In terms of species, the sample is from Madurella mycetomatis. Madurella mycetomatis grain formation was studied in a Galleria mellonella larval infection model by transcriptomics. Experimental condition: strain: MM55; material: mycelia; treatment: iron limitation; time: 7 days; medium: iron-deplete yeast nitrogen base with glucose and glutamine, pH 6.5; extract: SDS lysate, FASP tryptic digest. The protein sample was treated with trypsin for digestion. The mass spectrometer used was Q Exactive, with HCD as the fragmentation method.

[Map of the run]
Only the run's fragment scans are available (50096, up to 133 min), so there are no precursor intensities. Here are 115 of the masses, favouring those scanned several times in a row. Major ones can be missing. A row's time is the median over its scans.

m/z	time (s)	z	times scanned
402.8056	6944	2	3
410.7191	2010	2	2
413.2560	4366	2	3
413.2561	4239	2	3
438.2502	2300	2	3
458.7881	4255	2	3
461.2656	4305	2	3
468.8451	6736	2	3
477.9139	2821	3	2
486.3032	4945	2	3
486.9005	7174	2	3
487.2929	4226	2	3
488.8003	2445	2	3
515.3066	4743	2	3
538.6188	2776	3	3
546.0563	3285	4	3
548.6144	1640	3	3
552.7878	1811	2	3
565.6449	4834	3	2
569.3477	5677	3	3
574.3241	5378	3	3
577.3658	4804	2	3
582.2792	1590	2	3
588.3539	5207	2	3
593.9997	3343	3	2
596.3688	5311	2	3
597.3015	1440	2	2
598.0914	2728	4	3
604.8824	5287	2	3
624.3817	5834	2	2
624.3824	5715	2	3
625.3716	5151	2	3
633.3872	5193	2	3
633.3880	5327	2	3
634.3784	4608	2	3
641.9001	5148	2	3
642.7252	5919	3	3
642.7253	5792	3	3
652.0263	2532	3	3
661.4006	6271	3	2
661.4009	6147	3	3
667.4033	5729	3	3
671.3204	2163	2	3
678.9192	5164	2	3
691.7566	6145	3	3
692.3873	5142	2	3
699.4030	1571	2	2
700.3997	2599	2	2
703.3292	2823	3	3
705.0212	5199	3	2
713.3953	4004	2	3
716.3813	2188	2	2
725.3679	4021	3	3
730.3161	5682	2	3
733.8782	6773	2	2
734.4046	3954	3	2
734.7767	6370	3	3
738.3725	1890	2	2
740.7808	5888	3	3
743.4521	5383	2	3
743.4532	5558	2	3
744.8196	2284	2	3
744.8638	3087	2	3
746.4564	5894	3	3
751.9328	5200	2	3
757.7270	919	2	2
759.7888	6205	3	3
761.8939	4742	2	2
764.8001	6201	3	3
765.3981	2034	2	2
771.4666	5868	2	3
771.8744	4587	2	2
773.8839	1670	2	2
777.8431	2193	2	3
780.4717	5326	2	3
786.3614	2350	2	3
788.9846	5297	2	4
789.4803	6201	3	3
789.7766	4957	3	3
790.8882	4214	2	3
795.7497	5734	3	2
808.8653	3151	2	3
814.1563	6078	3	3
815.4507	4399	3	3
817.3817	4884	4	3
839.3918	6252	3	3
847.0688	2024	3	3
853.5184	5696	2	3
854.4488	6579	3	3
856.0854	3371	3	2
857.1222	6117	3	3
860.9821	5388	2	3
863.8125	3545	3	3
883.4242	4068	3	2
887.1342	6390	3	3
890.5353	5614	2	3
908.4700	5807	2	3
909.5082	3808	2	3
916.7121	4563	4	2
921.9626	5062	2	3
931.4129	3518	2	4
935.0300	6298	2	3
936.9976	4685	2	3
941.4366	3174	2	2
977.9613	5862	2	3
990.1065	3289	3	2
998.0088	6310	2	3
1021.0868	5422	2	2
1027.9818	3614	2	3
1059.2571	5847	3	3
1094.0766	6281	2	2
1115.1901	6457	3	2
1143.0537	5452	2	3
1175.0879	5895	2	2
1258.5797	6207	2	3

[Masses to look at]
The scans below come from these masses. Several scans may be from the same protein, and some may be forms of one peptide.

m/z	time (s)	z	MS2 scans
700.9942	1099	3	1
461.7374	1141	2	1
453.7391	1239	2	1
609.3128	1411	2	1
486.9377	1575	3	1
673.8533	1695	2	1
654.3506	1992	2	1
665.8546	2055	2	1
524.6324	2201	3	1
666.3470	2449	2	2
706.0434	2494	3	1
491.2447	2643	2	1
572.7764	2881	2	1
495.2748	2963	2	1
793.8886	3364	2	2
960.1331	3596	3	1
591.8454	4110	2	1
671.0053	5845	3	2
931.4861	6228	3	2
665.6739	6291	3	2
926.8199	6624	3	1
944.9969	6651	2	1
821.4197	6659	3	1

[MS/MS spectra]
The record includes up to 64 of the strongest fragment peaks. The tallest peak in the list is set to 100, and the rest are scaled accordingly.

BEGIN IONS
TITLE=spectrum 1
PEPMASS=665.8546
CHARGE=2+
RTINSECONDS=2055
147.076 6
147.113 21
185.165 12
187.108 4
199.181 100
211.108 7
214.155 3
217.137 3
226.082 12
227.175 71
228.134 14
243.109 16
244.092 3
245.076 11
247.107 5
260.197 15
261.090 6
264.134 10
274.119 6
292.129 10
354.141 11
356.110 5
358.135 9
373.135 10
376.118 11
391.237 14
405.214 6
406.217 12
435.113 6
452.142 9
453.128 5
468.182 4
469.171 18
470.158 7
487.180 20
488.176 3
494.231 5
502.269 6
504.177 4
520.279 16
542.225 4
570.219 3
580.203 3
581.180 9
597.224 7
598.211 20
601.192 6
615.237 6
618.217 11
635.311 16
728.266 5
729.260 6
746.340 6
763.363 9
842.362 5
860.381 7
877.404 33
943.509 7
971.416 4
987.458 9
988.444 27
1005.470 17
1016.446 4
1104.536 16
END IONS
Rank 1: LLVQNQDEMIK [confident, 99%]
Protein: ADP/ATP translocase (MMYC01_202288, A0A175W8L2)
Assigned peaks:
y_1: 147.113
y_2: 260.197
y_3: 391.237
y_4: 520.279
y_5: 635.311
y_6: 763.363
y_7: 877.404
y_8: 1005.470
y_9: 1104.536
b_2: 227.175
y_4-18: 502.269
y_6-17: 746.340
y_7-17: 860.381
y_8-18: 987.458
y_8-17: 988.444
y_8-18^2: 494.231
a_2: 199.181
VQ internal: 228.134
QN internal: 243.109
QD internal: 244.092
DE internal: 245.076
EM internal: 261.090
NQD internal: 358.135
QDE internal: 373.135
DEM internal: 376.118
NQDE internal: 487.180
QDEM internal: 504.177

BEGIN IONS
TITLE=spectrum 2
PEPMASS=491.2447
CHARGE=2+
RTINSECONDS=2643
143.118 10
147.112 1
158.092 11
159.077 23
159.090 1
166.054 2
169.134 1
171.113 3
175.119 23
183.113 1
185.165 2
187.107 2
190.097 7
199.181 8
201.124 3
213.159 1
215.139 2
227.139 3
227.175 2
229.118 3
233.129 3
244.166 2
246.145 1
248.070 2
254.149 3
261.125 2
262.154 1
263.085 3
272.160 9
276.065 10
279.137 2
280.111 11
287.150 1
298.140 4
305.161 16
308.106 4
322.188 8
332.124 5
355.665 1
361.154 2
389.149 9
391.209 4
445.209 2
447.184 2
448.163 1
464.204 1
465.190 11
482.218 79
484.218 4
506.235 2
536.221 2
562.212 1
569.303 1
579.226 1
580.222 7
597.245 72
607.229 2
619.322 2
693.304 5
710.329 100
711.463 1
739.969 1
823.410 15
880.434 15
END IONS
Rank 1: TGIIDC[Carbamidomethyl]FR [confident, 99%]
Protein: ADP/ATP translocase (MMYC01_202288, A0A175W8L2)
Assigned peaks:
y_1: 175.119
y_2: 322.188
y_3: 482.218
y_4: 597.245
y_5: 710.329
y_5^2: 355.665
y_6: 823.410
y_7: 880.434
b_2: 159.077
b_3: 272.160
y_1-17: 158.092
y_2-17: 305.161
y_3-18: 464.204
y_3-17: 465.190
y_4-17: 580.222
y_5-17: 693.304
b_3-18: 254.149
a_3: 244.166
GI-28 internal: 143.118
GI internal: 171.113
II-28 internal: 199.181
ID-28 internal: 201.124
II internal: 227.175
ID internal: 229.118
DC[Carbamidomethyl]-28 internal: 248.070
DC[Carbamidomethyl] internal: 276.065
C[Carbamidomethyl]F-28 internal: 280.111
C[Carbamidomethyl]F internal: 308.106
IDC[Carbamidomethyl] internal: 389.149
IDC[Carbamidomethyl]F internal: 536.221

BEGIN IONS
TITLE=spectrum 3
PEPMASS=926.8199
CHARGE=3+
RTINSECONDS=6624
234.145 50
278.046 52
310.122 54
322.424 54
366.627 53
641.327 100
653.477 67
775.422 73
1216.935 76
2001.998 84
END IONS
Rank 1: not identified

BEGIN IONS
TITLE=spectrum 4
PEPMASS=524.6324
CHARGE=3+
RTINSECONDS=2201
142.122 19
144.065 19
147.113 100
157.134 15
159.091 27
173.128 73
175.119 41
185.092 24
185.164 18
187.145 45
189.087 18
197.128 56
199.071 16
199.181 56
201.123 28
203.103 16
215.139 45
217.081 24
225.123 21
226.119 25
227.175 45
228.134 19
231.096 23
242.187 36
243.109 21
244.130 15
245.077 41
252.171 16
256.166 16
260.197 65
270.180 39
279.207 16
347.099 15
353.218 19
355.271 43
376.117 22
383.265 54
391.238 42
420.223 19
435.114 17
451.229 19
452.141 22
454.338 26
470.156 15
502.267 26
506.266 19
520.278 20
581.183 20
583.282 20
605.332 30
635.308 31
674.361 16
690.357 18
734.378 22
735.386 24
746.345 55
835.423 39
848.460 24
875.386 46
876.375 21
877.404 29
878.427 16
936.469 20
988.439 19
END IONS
Compared with scan 1, this peptide measures about 241.18 Da heavier. The peaks in common include scan 1's y_1, y_2, y_3, y_4, y_5 and y_7.
Rank 1: IKLLVQNQDEMIK [confident, 98%]
Protein: ADP/ATP translocase (MMYC01_202288, A0A175W8L2)
Assigned peaks:
y_1: 147.113
y_2: 260.197
y_3: 391.238
y_4: 520.278
y_5: 635.308
y_7: 877.404
b_2: 242.187
b_3: 355.271
y_4-18: 502.267
y_6-17: 746.345
y_8-17: 988.439
DEM internal: 376.117
KLLV internal: 454.338

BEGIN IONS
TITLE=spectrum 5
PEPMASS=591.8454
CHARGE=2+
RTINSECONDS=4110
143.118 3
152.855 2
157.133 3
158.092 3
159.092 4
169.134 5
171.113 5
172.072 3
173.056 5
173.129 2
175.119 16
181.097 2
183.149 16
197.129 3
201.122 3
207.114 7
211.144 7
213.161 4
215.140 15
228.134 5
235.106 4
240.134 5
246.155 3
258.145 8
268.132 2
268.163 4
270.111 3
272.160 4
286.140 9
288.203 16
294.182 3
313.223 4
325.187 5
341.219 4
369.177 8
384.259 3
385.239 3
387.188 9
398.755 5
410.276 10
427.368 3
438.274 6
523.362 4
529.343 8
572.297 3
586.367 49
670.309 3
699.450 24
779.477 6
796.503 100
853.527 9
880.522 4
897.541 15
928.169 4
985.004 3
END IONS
Rank 1: no reliable match

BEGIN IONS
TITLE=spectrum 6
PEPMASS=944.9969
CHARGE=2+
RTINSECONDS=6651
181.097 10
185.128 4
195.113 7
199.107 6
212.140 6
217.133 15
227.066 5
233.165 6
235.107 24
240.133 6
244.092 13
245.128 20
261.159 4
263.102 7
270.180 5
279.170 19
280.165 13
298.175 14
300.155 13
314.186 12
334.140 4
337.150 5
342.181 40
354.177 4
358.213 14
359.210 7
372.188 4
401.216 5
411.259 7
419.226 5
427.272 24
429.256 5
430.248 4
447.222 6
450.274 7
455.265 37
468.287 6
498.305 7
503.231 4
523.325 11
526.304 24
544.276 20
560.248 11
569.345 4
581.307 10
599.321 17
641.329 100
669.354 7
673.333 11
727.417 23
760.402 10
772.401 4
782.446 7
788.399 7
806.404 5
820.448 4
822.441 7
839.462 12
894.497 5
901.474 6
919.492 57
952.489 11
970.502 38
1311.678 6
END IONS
Rank 1: DQKPTVLGMPPFLADFL [confident, 99%]
Protein: ADP/ATP translocase (MMYC01_202288, A0A175W8L2)
Assigned peaks:
y_2: 279.170
y_7: 822.441
y_8: 919.492
b_2: 244.092
b_3: 372.188
b_6: 669.354
b_7: 782.446
b_8: 839.462
b_9: 970.502
b_12: 1311.678
y_2-18: 261.159
y_4-18: 447.222
y_8-18: 901.474
b_2-17: 227.066
b_3-18: 354.177
b_9-18: 952.489
VLG internal: 270.180
PTV-18 internal: 280.165
PTV internal: 298.175
LAD internal: 300.155
ADF internal: 334.140
PPF internal: 342.181
PFL internal: 358.213
PTVL internal: 411.259
PPFL internal: 455.265
PPFLA internal: 526.304
PFLAD internal: 544.276
PTVLGM internal: 599.321
PPFLAD internal: 641.329

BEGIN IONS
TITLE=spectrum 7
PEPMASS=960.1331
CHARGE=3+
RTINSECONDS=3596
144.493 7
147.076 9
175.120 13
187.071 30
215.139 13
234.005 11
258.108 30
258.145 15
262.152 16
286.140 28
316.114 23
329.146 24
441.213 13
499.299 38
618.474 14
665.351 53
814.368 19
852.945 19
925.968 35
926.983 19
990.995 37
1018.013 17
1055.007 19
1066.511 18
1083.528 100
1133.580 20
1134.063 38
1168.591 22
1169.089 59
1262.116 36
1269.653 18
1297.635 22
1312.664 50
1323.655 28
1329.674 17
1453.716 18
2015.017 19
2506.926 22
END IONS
Rank 1: DGIAGEAVGEEFSTSVPYGVEERPAVGR [probable, 90%]
Protein: Molybdenum transport ATP-binding protein ModF (MMYC01_205681, A0A175W504)
Assigned peaks:
y_1: 175.120
y_5: 499.299
y_12: 1329.674
y_12^2: 665.351
y_17^2: 925.968
y_19^2: 1055.007
y_20^2: 1083.528
y_22^2: 1168.591
b_3: 286.140
y_12-17: 1312.664
a_3: 258.145
AGE internal: 258.108
GEE internal: 316.114
AGEA internal: 329.146
y_22^2 isotope: 1169.089

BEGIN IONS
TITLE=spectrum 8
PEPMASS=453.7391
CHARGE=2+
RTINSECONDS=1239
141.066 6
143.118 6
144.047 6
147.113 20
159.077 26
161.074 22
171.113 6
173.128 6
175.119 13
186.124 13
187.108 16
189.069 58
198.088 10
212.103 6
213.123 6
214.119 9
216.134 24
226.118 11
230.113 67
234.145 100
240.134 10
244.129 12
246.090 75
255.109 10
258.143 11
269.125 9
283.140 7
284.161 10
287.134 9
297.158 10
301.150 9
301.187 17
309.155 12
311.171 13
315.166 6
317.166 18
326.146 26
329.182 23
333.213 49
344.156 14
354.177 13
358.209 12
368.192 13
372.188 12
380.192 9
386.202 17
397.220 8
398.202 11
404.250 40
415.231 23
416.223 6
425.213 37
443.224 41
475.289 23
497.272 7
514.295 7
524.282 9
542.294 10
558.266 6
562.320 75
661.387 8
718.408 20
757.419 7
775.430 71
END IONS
Rank 1: MGGVSAAVSK [confident, 99%]
Protein: ADP/ATP translocase (MMYC01_202288, A0A175W8L2)
Assigned peaks:
y_1: 147.113
y_2: 234.145
y_3: 333.213
y_4: 404.250
y_5: 475.289
y_6: 562.320
y_7: 661.387
y_8: 718.408
y_9: 775.430
b_2: 189.069
b_3: 246.090
y_2-18: 216.134
y_9-18: 757.419
a_2: 161.074
SA-18 internal: 141.066
AV-28 internal: 143.118
SA internal: 159.077
AV internal: 171.113
VS internal: 187.108
SAA-18 internal: 212.103
GGV internal: 214.119
GVS-18 internal: 226.118
SAA internal: 230.113
VSA-18 internal: 240.134
GVS internal: 244.129
VSA internal: 258.143
GGVS internal: 301.150
GVSA internal: 315.166
VSAA internal: 329.182

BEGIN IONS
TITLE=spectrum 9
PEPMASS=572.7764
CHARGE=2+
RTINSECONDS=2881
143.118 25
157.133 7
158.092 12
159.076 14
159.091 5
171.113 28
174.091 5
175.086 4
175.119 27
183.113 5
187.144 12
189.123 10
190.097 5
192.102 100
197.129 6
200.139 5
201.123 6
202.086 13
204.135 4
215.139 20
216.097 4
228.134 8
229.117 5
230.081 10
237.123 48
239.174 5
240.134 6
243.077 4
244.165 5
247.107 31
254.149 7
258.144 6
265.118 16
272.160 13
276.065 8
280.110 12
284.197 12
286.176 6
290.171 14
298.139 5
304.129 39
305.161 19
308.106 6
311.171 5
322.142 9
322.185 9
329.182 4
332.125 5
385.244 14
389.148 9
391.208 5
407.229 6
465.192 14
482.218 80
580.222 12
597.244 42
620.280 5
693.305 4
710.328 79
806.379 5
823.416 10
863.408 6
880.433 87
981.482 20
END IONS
Against scan 2, this peptide measures about 163.06 Da heavier. Shared peaks include that scan's y_1, y_2, y_3, y_4, y_5, y_6 and y_7. Shifted by that mass: scan 2's b_2 to 322.142 (b_3 here).
Rank 1: YTGIIDC[Carbamidomethyl]FR [confident, 99%]
Protein: ADP/ATP translocase (MMYC01_202288, A0A175W8L2)
Assigned peaks:
y_1: 175.119
y_2: 322.185
y_3: 482.218
y_4: 597.244
y_5: 710.328
y_6: 823.416
y_7: 880.433
y_8: 981.482
b_2: 265.118
b_3: 322.142
y_1-17: 158.092
y_2-17: 305.161
y_3-17: 465.192
y_4-17: 580.222
y_5-17: 693.305
y_6-17: 806.379
y_7-17: 863.408
b_2-18: 247.107
b_3-18: 304.129
a_2: 237.123
GI-28 internal: 143.118
TG internal: 159.076
GI internal: 171.113
ID-28 internal: 201.123
ID internal: 229.117
TGI-18 internal: 254.149
TGI internal: 272.160
DC[Carbamidomethyl] internal: 276.065
C[Carbamidomethyl]F-28 internal: 280.110
GII internal: 284.197
C[Carbamidomethyl]F internal: 308.106
TGII internal: 385.244
IDC[Carbamidomethyl] internal: 389.148

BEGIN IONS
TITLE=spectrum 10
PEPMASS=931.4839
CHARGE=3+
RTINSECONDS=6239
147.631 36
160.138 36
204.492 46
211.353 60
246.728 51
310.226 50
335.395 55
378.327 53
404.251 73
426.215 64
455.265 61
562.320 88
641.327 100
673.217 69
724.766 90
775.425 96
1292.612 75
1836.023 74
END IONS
Rank 1: DQKPTVLGM[Oxidation]PPFLADFLMGGVSAAVSK [unlikely, 30%]; or DQKPTVLGMPPFLADFLM[Oxidation]GGVSAAVSK [unlikely, 30%]
Protein: ADP/ATP translocase (MMYC01_202288, A0A175W8L2), if the peptide is right
Assigned peaks (top candidate):
y_4: 404.251
y_6: 562.320
y_9: 775.425
y_13^2: 641.327
PPFL internal: 455.265

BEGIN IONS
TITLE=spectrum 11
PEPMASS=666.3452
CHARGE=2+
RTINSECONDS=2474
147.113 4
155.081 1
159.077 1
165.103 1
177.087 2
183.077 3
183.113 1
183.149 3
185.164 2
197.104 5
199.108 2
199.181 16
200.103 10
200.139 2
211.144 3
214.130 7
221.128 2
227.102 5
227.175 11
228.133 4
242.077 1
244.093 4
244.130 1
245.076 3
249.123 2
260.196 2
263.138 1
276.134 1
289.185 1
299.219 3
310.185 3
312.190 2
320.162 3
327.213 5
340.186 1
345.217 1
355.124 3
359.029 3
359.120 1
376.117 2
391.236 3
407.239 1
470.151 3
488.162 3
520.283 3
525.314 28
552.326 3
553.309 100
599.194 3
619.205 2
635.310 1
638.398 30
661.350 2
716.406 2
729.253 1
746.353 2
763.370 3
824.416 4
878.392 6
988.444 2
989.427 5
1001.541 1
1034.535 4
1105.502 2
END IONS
Compared with scan 1, the neutral mass is about 0.98 Da heavier. Shared peaks include that scan's b_2, y_1, y_2, y_3, y_4, y_5 and y_6. Shifted by that mass: scan 1's y_7 to 878.392, y_9 to 1105.502.
Rank 1: LLVQN[Deamidated]QDEMIK [confident, 98%]
Protein: ADP/ATP translocase (MMYC01_202288, A0A175W8L2)
Assigned peaks:
y_1: 147.113
y_2: 260.196
y_3: 391.236
y_4: 520.283
y_5: 635.310
y_6: 763.370
y_7: 878.392
y_9: 1105.502
b_2: 227.175
y_8-18: 988.444
y_8-17: 989.427
a_2: 199.181

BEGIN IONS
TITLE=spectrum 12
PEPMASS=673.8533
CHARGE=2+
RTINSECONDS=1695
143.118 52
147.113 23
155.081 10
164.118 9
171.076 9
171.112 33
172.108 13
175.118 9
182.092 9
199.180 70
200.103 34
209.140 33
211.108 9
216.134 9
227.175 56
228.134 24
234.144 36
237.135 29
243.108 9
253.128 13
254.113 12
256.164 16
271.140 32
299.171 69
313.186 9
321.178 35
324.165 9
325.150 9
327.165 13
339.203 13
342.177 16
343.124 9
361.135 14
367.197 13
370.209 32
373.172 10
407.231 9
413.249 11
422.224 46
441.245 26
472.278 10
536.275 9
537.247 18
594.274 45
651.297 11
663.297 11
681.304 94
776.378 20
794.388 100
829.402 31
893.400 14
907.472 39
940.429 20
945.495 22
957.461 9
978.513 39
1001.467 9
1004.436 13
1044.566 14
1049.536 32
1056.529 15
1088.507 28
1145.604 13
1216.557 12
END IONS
Against scan 1, the neutral mass is about 16.00 Da heavier. Shared peaks include that scan's b_2 and y_1. Moved by the same mass: that scan's y_3 to 407.231, y_4 to 536.275, y_5 to 651.297, y_7 to 893.400.
Rank 1: LLVQNQDEM[Oxidation]IK [probable, 90%]
Protein: ADP/ATP translocase (MMYC01_202288, A0A175W8L2)
Assigned peaks:
y_1: 147.113
y_3: 407.231
y_4: 536.275
y_5: 651.297
y_7: 893.400
b_2: 227.175
y_4-64: 472.278
y_7-64: 829.402
y_8-64: 957.461
y_8-17: 1004.436
y_9-64: 1056.529
a_2: 199.180

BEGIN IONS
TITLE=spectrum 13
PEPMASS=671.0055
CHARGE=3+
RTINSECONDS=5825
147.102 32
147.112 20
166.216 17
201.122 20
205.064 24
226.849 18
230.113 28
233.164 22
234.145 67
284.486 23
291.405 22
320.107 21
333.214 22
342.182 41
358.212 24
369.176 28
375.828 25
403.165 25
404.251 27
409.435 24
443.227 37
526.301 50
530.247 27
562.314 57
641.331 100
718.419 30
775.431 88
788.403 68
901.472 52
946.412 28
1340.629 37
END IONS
Compared with scan 8, the neutral mass is about 1104.53 Da heavier. Recurring here: scan 8's y_1, y_2, y_3, y_4, y_6, y_8 and y_9.
Rank 1: GMPPFLADFLM[Oxidation]GGVSAAVSK [possible, 55%]; or GM[Oxidation]PPFLADFLMGGVSAAVSK [unlikely, 30%]
Protein: ADP/ATP translocase (MMYC01_202288, A0A175W8L2)
Assigned peaks (top candidate):
y_1: 147.112
y_2: 234.145
y_3: 333.214
y_4: 404.251
y_6: 562.314
y_8: 718.419
y_9: 775.431
b_5: 530.247
SAA internal: 230.113
PPF internal: 342.182
PFL internal: 358.212
PPFLA internal: 526.301
PPFLAD internal: 641.331

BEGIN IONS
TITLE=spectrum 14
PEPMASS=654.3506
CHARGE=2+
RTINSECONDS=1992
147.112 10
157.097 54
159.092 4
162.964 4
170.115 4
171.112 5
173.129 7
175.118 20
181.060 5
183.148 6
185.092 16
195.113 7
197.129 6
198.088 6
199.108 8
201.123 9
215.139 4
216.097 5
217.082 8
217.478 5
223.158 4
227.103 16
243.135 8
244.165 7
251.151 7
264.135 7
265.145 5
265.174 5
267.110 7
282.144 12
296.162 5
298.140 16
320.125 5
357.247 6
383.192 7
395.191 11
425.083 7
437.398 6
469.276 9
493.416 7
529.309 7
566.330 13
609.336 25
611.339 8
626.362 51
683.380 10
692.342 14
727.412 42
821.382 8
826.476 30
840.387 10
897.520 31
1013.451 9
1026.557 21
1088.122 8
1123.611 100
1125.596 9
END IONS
Rank 1: SPPEAVTPPSLGR [confident, 99%]
Protein: Large ribosomal subunit protein uL13m (MMYC01_203317, A0A175W7P4)
Assigned peaks:
y_1: 175.118
y_5: 529.309
y_6: 626.362
y_7: 727.412
y_8: 826.476
y_9: 897.520
y_10: 1026.557
y_11: 1123.611
b_2: 185.092
b_3: 282.144
y_6-17: 609.336
b_3-18: 264.135
a_2: 157.097
AV internal: 171.112
VT-28 internal: 173.129
PP internal: 195.113
TP internal: 199.108
VT internal: 201.123
PE internal: 227.103
TPP internal: 296.162
PEA internal: 298.140
TPPS internal: 383.192
PPEA internal: 395.191

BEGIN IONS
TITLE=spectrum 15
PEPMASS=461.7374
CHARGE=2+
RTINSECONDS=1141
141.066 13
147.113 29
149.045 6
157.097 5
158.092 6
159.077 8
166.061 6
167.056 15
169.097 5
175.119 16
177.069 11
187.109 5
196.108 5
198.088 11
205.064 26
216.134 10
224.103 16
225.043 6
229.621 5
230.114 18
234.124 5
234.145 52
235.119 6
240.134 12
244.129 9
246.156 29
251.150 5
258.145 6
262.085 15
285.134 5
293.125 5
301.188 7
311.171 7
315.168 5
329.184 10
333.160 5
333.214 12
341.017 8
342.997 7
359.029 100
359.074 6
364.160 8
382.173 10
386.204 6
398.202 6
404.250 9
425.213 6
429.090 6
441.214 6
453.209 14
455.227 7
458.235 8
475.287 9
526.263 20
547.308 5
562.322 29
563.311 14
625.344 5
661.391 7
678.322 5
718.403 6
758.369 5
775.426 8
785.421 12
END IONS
Relative to scan 8, the neutral mass is about 16.00 Da heavier. Recurring here: scan 8's y_2, y_3, y_4, y_5, y_6, y_7, y_8 and y_9. Moved by the same mass: that scan's b_2 to 205.064, b_3 to 262.085.
Rank 1: M[Oxidation]GGVSAAVSK [confident, 99%]
Protein: ADP/ATP translocase (MMYC01_202288, A0A175W8L2)
Assigned peaks:
y_1: 147.113
y_2: 234.145
y_3: 333.214
y_4: 404.250
y_5: 475.287
y_6: 562.322
y_7: 661.391
y_8: 718.403
y_9: 775.426
b_2: 205.064
b_3: 262.085
y_2-18: 216.134
b_2-64: 141.066
b_3-64: 198.088
b_6-64: 455.227
b_7-64: 526.263
a_2: 177.069
SAA internal: 230.114
VSA-18 internal: 240.134
GVS internal: 244.129
VSA internal: 258.145
GVSA internal: 315.168
VSAA internal: 329.184

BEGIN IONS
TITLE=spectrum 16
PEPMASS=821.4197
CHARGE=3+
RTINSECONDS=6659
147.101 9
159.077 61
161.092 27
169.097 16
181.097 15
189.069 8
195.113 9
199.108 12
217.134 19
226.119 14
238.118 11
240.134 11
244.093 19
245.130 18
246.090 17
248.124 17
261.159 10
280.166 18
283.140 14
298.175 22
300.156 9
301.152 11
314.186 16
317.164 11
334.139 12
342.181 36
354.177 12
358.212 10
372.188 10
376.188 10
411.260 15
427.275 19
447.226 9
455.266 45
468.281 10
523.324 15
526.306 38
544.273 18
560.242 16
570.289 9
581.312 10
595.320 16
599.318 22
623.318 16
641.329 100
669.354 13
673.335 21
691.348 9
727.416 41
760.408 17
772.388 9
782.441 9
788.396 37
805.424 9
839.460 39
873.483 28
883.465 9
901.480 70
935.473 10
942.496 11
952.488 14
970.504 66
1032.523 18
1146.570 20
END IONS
Compared with scan 6, this peptide measures about 573.26 Da heavier. Recurring here: that scan's b_2, b_3, b_6, b_7, b_8 and b_9.
Rank 1: DQKPTVLGMPPFLADFLMGGVSAA [probable, 90%]
Protein: ADP/ATP translocase (MMYC01_202288, A0A175W8L2)
Assigned peaks:
y_2: 161.092
y_3: 248.124
b_2: 244.093
b_3: 372.188
b_5: 570.289
b_6: 669.354
b_7: 782.441
b_8: 839.460
b_9: 970.504
b_3-18: 354.177
b_4-18^2: 226.119
b_9-18: 952.488

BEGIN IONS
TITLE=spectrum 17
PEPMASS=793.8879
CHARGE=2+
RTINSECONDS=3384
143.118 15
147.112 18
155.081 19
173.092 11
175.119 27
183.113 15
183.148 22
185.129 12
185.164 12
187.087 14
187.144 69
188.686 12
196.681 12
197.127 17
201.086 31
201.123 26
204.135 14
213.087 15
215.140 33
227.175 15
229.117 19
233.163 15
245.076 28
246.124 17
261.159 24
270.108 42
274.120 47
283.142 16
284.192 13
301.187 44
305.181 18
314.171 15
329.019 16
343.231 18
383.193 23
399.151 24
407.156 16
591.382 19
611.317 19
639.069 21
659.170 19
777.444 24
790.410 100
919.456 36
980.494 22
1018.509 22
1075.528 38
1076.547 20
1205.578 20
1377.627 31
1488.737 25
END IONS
Rank 1: LPGDEGVEPELFER [probable, 90%]
Protein: Molybdenum transport ATP-binding protein ModF (MMYC01_205681, A0A175W504)
Assigned peaks:
y_1: 175.119
y_6: 790.410
y_7: 919.456
y_8: 1018.509
y_9: 1075.528
b_4: 383.193
a_2: 183.148
PGD internal: 270.108
PGDE internal: 399.151

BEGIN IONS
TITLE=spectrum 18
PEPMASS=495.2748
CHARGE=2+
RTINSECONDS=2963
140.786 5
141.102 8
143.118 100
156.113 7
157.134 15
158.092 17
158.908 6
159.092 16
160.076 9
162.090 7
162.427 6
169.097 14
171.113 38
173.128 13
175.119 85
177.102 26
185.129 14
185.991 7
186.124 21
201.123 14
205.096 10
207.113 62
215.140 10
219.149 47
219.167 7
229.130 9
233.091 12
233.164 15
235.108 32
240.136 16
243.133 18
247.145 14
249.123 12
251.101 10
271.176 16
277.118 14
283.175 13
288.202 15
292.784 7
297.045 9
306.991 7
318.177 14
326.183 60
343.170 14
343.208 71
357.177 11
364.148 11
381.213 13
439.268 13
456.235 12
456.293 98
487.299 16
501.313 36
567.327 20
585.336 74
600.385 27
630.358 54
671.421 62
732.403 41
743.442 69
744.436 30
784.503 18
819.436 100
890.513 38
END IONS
Rank 1: GLSFELPAR [confident, 99%]
Protein: Molybdenum transport ATP-binding protein ModF (MMYC01_205681, A0A175W504)
Assigned peaks:
y_1: 175.119
y_3: 343.208
y_4: 456.293
y_5: 585.336
y_6: 732.403
y_7: 819.436
b_2: 171.113
y_1-17: 158.092
y_2-17: 229.130
y_3-17: 326.183
y_4-17: 439.268
y_5-18: 567.327
b_3-18: 240.136
a_2: 143.118
PA-28 internal: 141.102
PA internal: 169.097
LS-28 internal: 173.128
LS internal: 201.123
SF-28 internal: 207.113
EL-28 internal: 215.140
SF internal: 235.108
EL internal: 243.133
FE-28 internal: 249.123
FE internal: 277.118
SFE internal: 364.148

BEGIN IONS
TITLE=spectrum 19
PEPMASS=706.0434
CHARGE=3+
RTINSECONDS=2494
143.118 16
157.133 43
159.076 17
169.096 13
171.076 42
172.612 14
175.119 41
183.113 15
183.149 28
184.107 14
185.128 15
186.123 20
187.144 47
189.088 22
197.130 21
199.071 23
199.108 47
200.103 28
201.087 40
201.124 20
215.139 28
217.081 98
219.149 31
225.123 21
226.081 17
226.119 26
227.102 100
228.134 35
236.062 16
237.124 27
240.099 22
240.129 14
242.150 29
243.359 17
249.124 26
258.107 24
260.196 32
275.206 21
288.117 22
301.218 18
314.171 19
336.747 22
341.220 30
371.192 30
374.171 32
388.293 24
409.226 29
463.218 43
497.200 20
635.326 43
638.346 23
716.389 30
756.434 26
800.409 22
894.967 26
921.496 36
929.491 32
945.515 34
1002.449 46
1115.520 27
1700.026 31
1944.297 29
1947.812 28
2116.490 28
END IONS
Rank 1: TDAQVGLTGAKEDVLDDLKK [likely, 70%]
Protein: Molybdenum transport ATP-binding protein ModF (MMYC01_205681, A0A175W504), if the peptide is right
Assigned peaks:
y_2: 275.206
y_3: 388.293
y_8: 945.515
y_13^2: 716.389
b_2: 217.081
b_3: 288.117
b_2-18: 199.071
a_2: 189.088

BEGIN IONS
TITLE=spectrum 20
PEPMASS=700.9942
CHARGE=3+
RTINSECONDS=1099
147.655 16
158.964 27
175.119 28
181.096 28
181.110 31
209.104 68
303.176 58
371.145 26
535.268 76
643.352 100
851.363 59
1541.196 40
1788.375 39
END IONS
Rank 1: YQEGTANSHLQNDPKDQR [possible, 60%]
Protein: Histidine--tRNA ligase, cytoplasmic (MMYC01_203956, A0A175W666), if the peptide is right
Assigned peaks:
y_1: 175.119
y_2: 303.176
y_5: 643.352
b_8: 851.363

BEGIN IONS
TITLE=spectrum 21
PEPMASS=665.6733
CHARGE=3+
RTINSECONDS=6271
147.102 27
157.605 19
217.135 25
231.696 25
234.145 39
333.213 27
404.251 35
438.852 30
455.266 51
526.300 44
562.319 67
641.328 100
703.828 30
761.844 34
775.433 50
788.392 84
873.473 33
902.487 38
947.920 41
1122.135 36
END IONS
Compared with scan 8, the neutral mass is about 1088.53 Da heavier. Recurring here: scan 8's y_2, y_3, y_4, y_6 and y_9.
Rank 1: GMPPFLADFLMGGVSAAVSK [probable, 90%]
Protein: ADP/ATP translocase (MMYC01_202288, A0A175W8L2)
Assigned peaks:
y_2: 234.145
y_3: 333.213
y_4: 404.251
y_6: 562.319
y_9: 775.433
y_13^2: 641.328
PPFL internal: 455.266
PPFLA internal: 526.300

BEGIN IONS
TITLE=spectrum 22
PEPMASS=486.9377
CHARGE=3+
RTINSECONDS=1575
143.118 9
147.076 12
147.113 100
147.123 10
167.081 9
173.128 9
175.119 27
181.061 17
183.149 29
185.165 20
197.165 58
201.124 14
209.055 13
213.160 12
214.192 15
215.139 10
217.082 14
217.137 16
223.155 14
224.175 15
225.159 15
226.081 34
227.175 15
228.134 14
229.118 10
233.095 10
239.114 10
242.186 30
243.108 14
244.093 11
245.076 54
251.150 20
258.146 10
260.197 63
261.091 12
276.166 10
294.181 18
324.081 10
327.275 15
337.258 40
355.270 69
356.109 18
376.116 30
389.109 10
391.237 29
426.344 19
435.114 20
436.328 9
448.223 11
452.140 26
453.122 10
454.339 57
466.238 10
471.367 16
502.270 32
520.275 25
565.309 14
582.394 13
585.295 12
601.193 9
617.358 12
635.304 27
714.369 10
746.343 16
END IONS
Compared with scan 4, this peptide measures about 113.08 Da lighter. Recurring here: scan 4's y_1, y_2, y_3, y_4 and y_5. Moved by the same mass: scan 4's b_3 to 242.186 (b_2 here).
Rank 1: KLLVQNQDEMIK [confident, 99%]
Protein: ADP/ATP translocase (MMYC01_202288, A0A175W8L2)
Assigned peaks:
y_1: 147.113
y_2: 260.197
y_3: 391.237
y_4: 520.275
y_5: 635.304
b_2: 242.186
b_3: 355.270
b_4: 454.339
b_5: 582.394
y_4-18: 502.270
y_6-17: 746.343
b_2-18: 224.175
b_2-17: 225.159
b_3-18: 337.258
b_4-18: 436.328
a_2: 214.192
a_3: 327.275
a_4: 426.344
LV-28 internal: 185.165
LV internal: 213.160
DE-28 internal: 217.082
LL internal: 227.175
VQ internal: 228.134
EM-28 internal: 233.095
QN internal: 243.108
QD internal: 244.093
DE internal: 245.076
EM internal: 261.091
DEM internal: 376.116

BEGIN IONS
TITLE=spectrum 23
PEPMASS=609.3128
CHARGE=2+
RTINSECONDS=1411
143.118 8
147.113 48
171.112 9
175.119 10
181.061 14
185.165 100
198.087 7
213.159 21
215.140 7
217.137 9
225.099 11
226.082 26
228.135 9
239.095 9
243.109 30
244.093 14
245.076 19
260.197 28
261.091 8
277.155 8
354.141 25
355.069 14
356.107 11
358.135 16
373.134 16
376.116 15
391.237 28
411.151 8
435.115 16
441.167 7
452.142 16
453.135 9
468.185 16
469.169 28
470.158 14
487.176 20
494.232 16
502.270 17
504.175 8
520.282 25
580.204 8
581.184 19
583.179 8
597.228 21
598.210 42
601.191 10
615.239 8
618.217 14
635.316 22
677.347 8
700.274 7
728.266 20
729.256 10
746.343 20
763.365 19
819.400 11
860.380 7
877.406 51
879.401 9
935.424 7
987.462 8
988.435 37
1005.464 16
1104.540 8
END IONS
Relative to scan 1, the neutral mass is about 113.08 Da lighter. Shared peaks include scan 1's y_1, y_2, y_3, y_4, y_6, y_7, y_8 and y_9.
Rank 1: LVQNQDEMIK [confident, 99%]
Protein: ADP/ATP translocase (MMYC01_202288, A0A175W8L2)
Assigned peaks:
y_1: 147.113
y_2: 260.197
y_3: 391.237
y_4: 520.282
y_6: 763.365
y_7: 877.406
y_8: 1005.464
y_9: 1104.540
b_2: 213.159
y_4-18: 502.270
y_6-17: 746.343
y_7-17: 860.380
y_8-18: 987.462
y_8-17: 988.435
y_8-18^2: 494.232
a_2: 185.165
VQ internal: 228.135
QN internal: 243.109
QD internal: 244.093
DE internal: 245.076
EM internal: 261.091
NQD internal: 358.135
QDE internal: 373.134
DEM internal: 376.116
NQDE internal: 487.176
QDEM internal: 504.175

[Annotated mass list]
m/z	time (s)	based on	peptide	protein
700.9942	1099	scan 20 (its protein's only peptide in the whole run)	YQEGTANSHLQNDPKDQR (uncertain)	Histidine--tRNA ligase, cytoplasmic (A0A175W666), if the peptide is right (rests on one peptide)
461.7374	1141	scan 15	M[Oxidation]GGVSAAVSK	ADP/ATP translocase (A0A175W8L2)
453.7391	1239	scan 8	MGGVSAAVSK	ADP/ATP translocase (A0A175W8L2)
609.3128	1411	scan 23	LVQNQDEMIK	ADP/ATP translocase (A0A175W8L2)
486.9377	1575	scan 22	KLLVQNQDEMIK	ADP/ATP translocase (A0A175W8L2)
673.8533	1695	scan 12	LLVQNQDEM[Oxidation]IK	ADP/ATP translocase (A0A175W8L2)
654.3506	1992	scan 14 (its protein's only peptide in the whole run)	SPPEAVTPPSLGR	Large ribosomal subunit protein uL13m (A0A175W7P4) (rests on one peptide)
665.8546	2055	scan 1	LLVQNQDEMIK	ADP/ATP translocase (A0A175W8L2)
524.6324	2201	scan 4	IKLLVQNQDEMIK	ADP/ATP translocase (A0A175W8L2)
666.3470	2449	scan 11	LLVQN[Deamidated]QDEMIK	ADP/ATP translocase (A0A175W8L2)
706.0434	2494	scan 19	TDAQVGLTGAKEDVLDDLKK (uncertain)	Molybdenum transport ATP-binding protein ModF (A0A175W504), if the peptide is right
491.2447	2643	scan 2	TGIIDC[Carbamidomethyl]FR	ADP/ATP translocase (A0A175W8L2)
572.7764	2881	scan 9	YTGIIDC[Carbamidomethyl]FR	ADP/ATP translocase (A0A175W8L2)
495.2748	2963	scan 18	GLSFELPAR	Molybdenum transport ATP-binding protein ModF (A0A175W504)
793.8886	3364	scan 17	LPGDEGVEPELFER	Molybdenum transport ATP-binding protein ModF (A0A175W504)
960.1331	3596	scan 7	DGIAGEAVGEEFSTSVPYGVEERPAVGR	Molybdenum transport ATP-binding protein ModF (A0A175W504)
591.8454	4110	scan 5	not assigned	-
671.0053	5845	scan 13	GMPPFLADFLM[Oxidation]GGVSAAVSK (site uncertain)	ADP/ATP translocase (A0A175W8L2)
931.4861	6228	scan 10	DQKPTVLGM[Oxidation]PPFLADFLMGGVSAAVSK (only a guess)	ADP/ATP translocase (A0A175W8L2), if the peptide is right
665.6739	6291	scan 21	GMPPFLADFLMGGVSAAVSK	ADP/ATP translocase (A0A175W8L2)
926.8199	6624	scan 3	not assigned	-
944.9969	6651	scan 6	DQKPTVLGMPPFLADFL	ADP/ATP translocase (A0A175W8L2)
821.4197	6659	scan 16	DQKPTVLGMPPFLADFLMGGVSAA	ADP/ATP translocase (A0A175W8L2)

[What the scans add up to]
- Scans 1, 2, 4, 6, 8, 9, 11, 12, 13, 15, 16, 21, 22 and 23: 10 peptides of ADP/ATP translocase (MMYC01_202288, A0A175W8L2). These scans cover residues 5-31, 40-52 and 60-68 of its 316 residues. Scan 10 may belong here too.
- Scans 7, 17 and 18: 3 peptides of Molybdenum transport ATP-binding protein ModF (MMYC01_205681, A0A175W504). These scans cover residues 40-48, 156-169 and 311-338 of its 669 residues. Scan 19 may belong here too.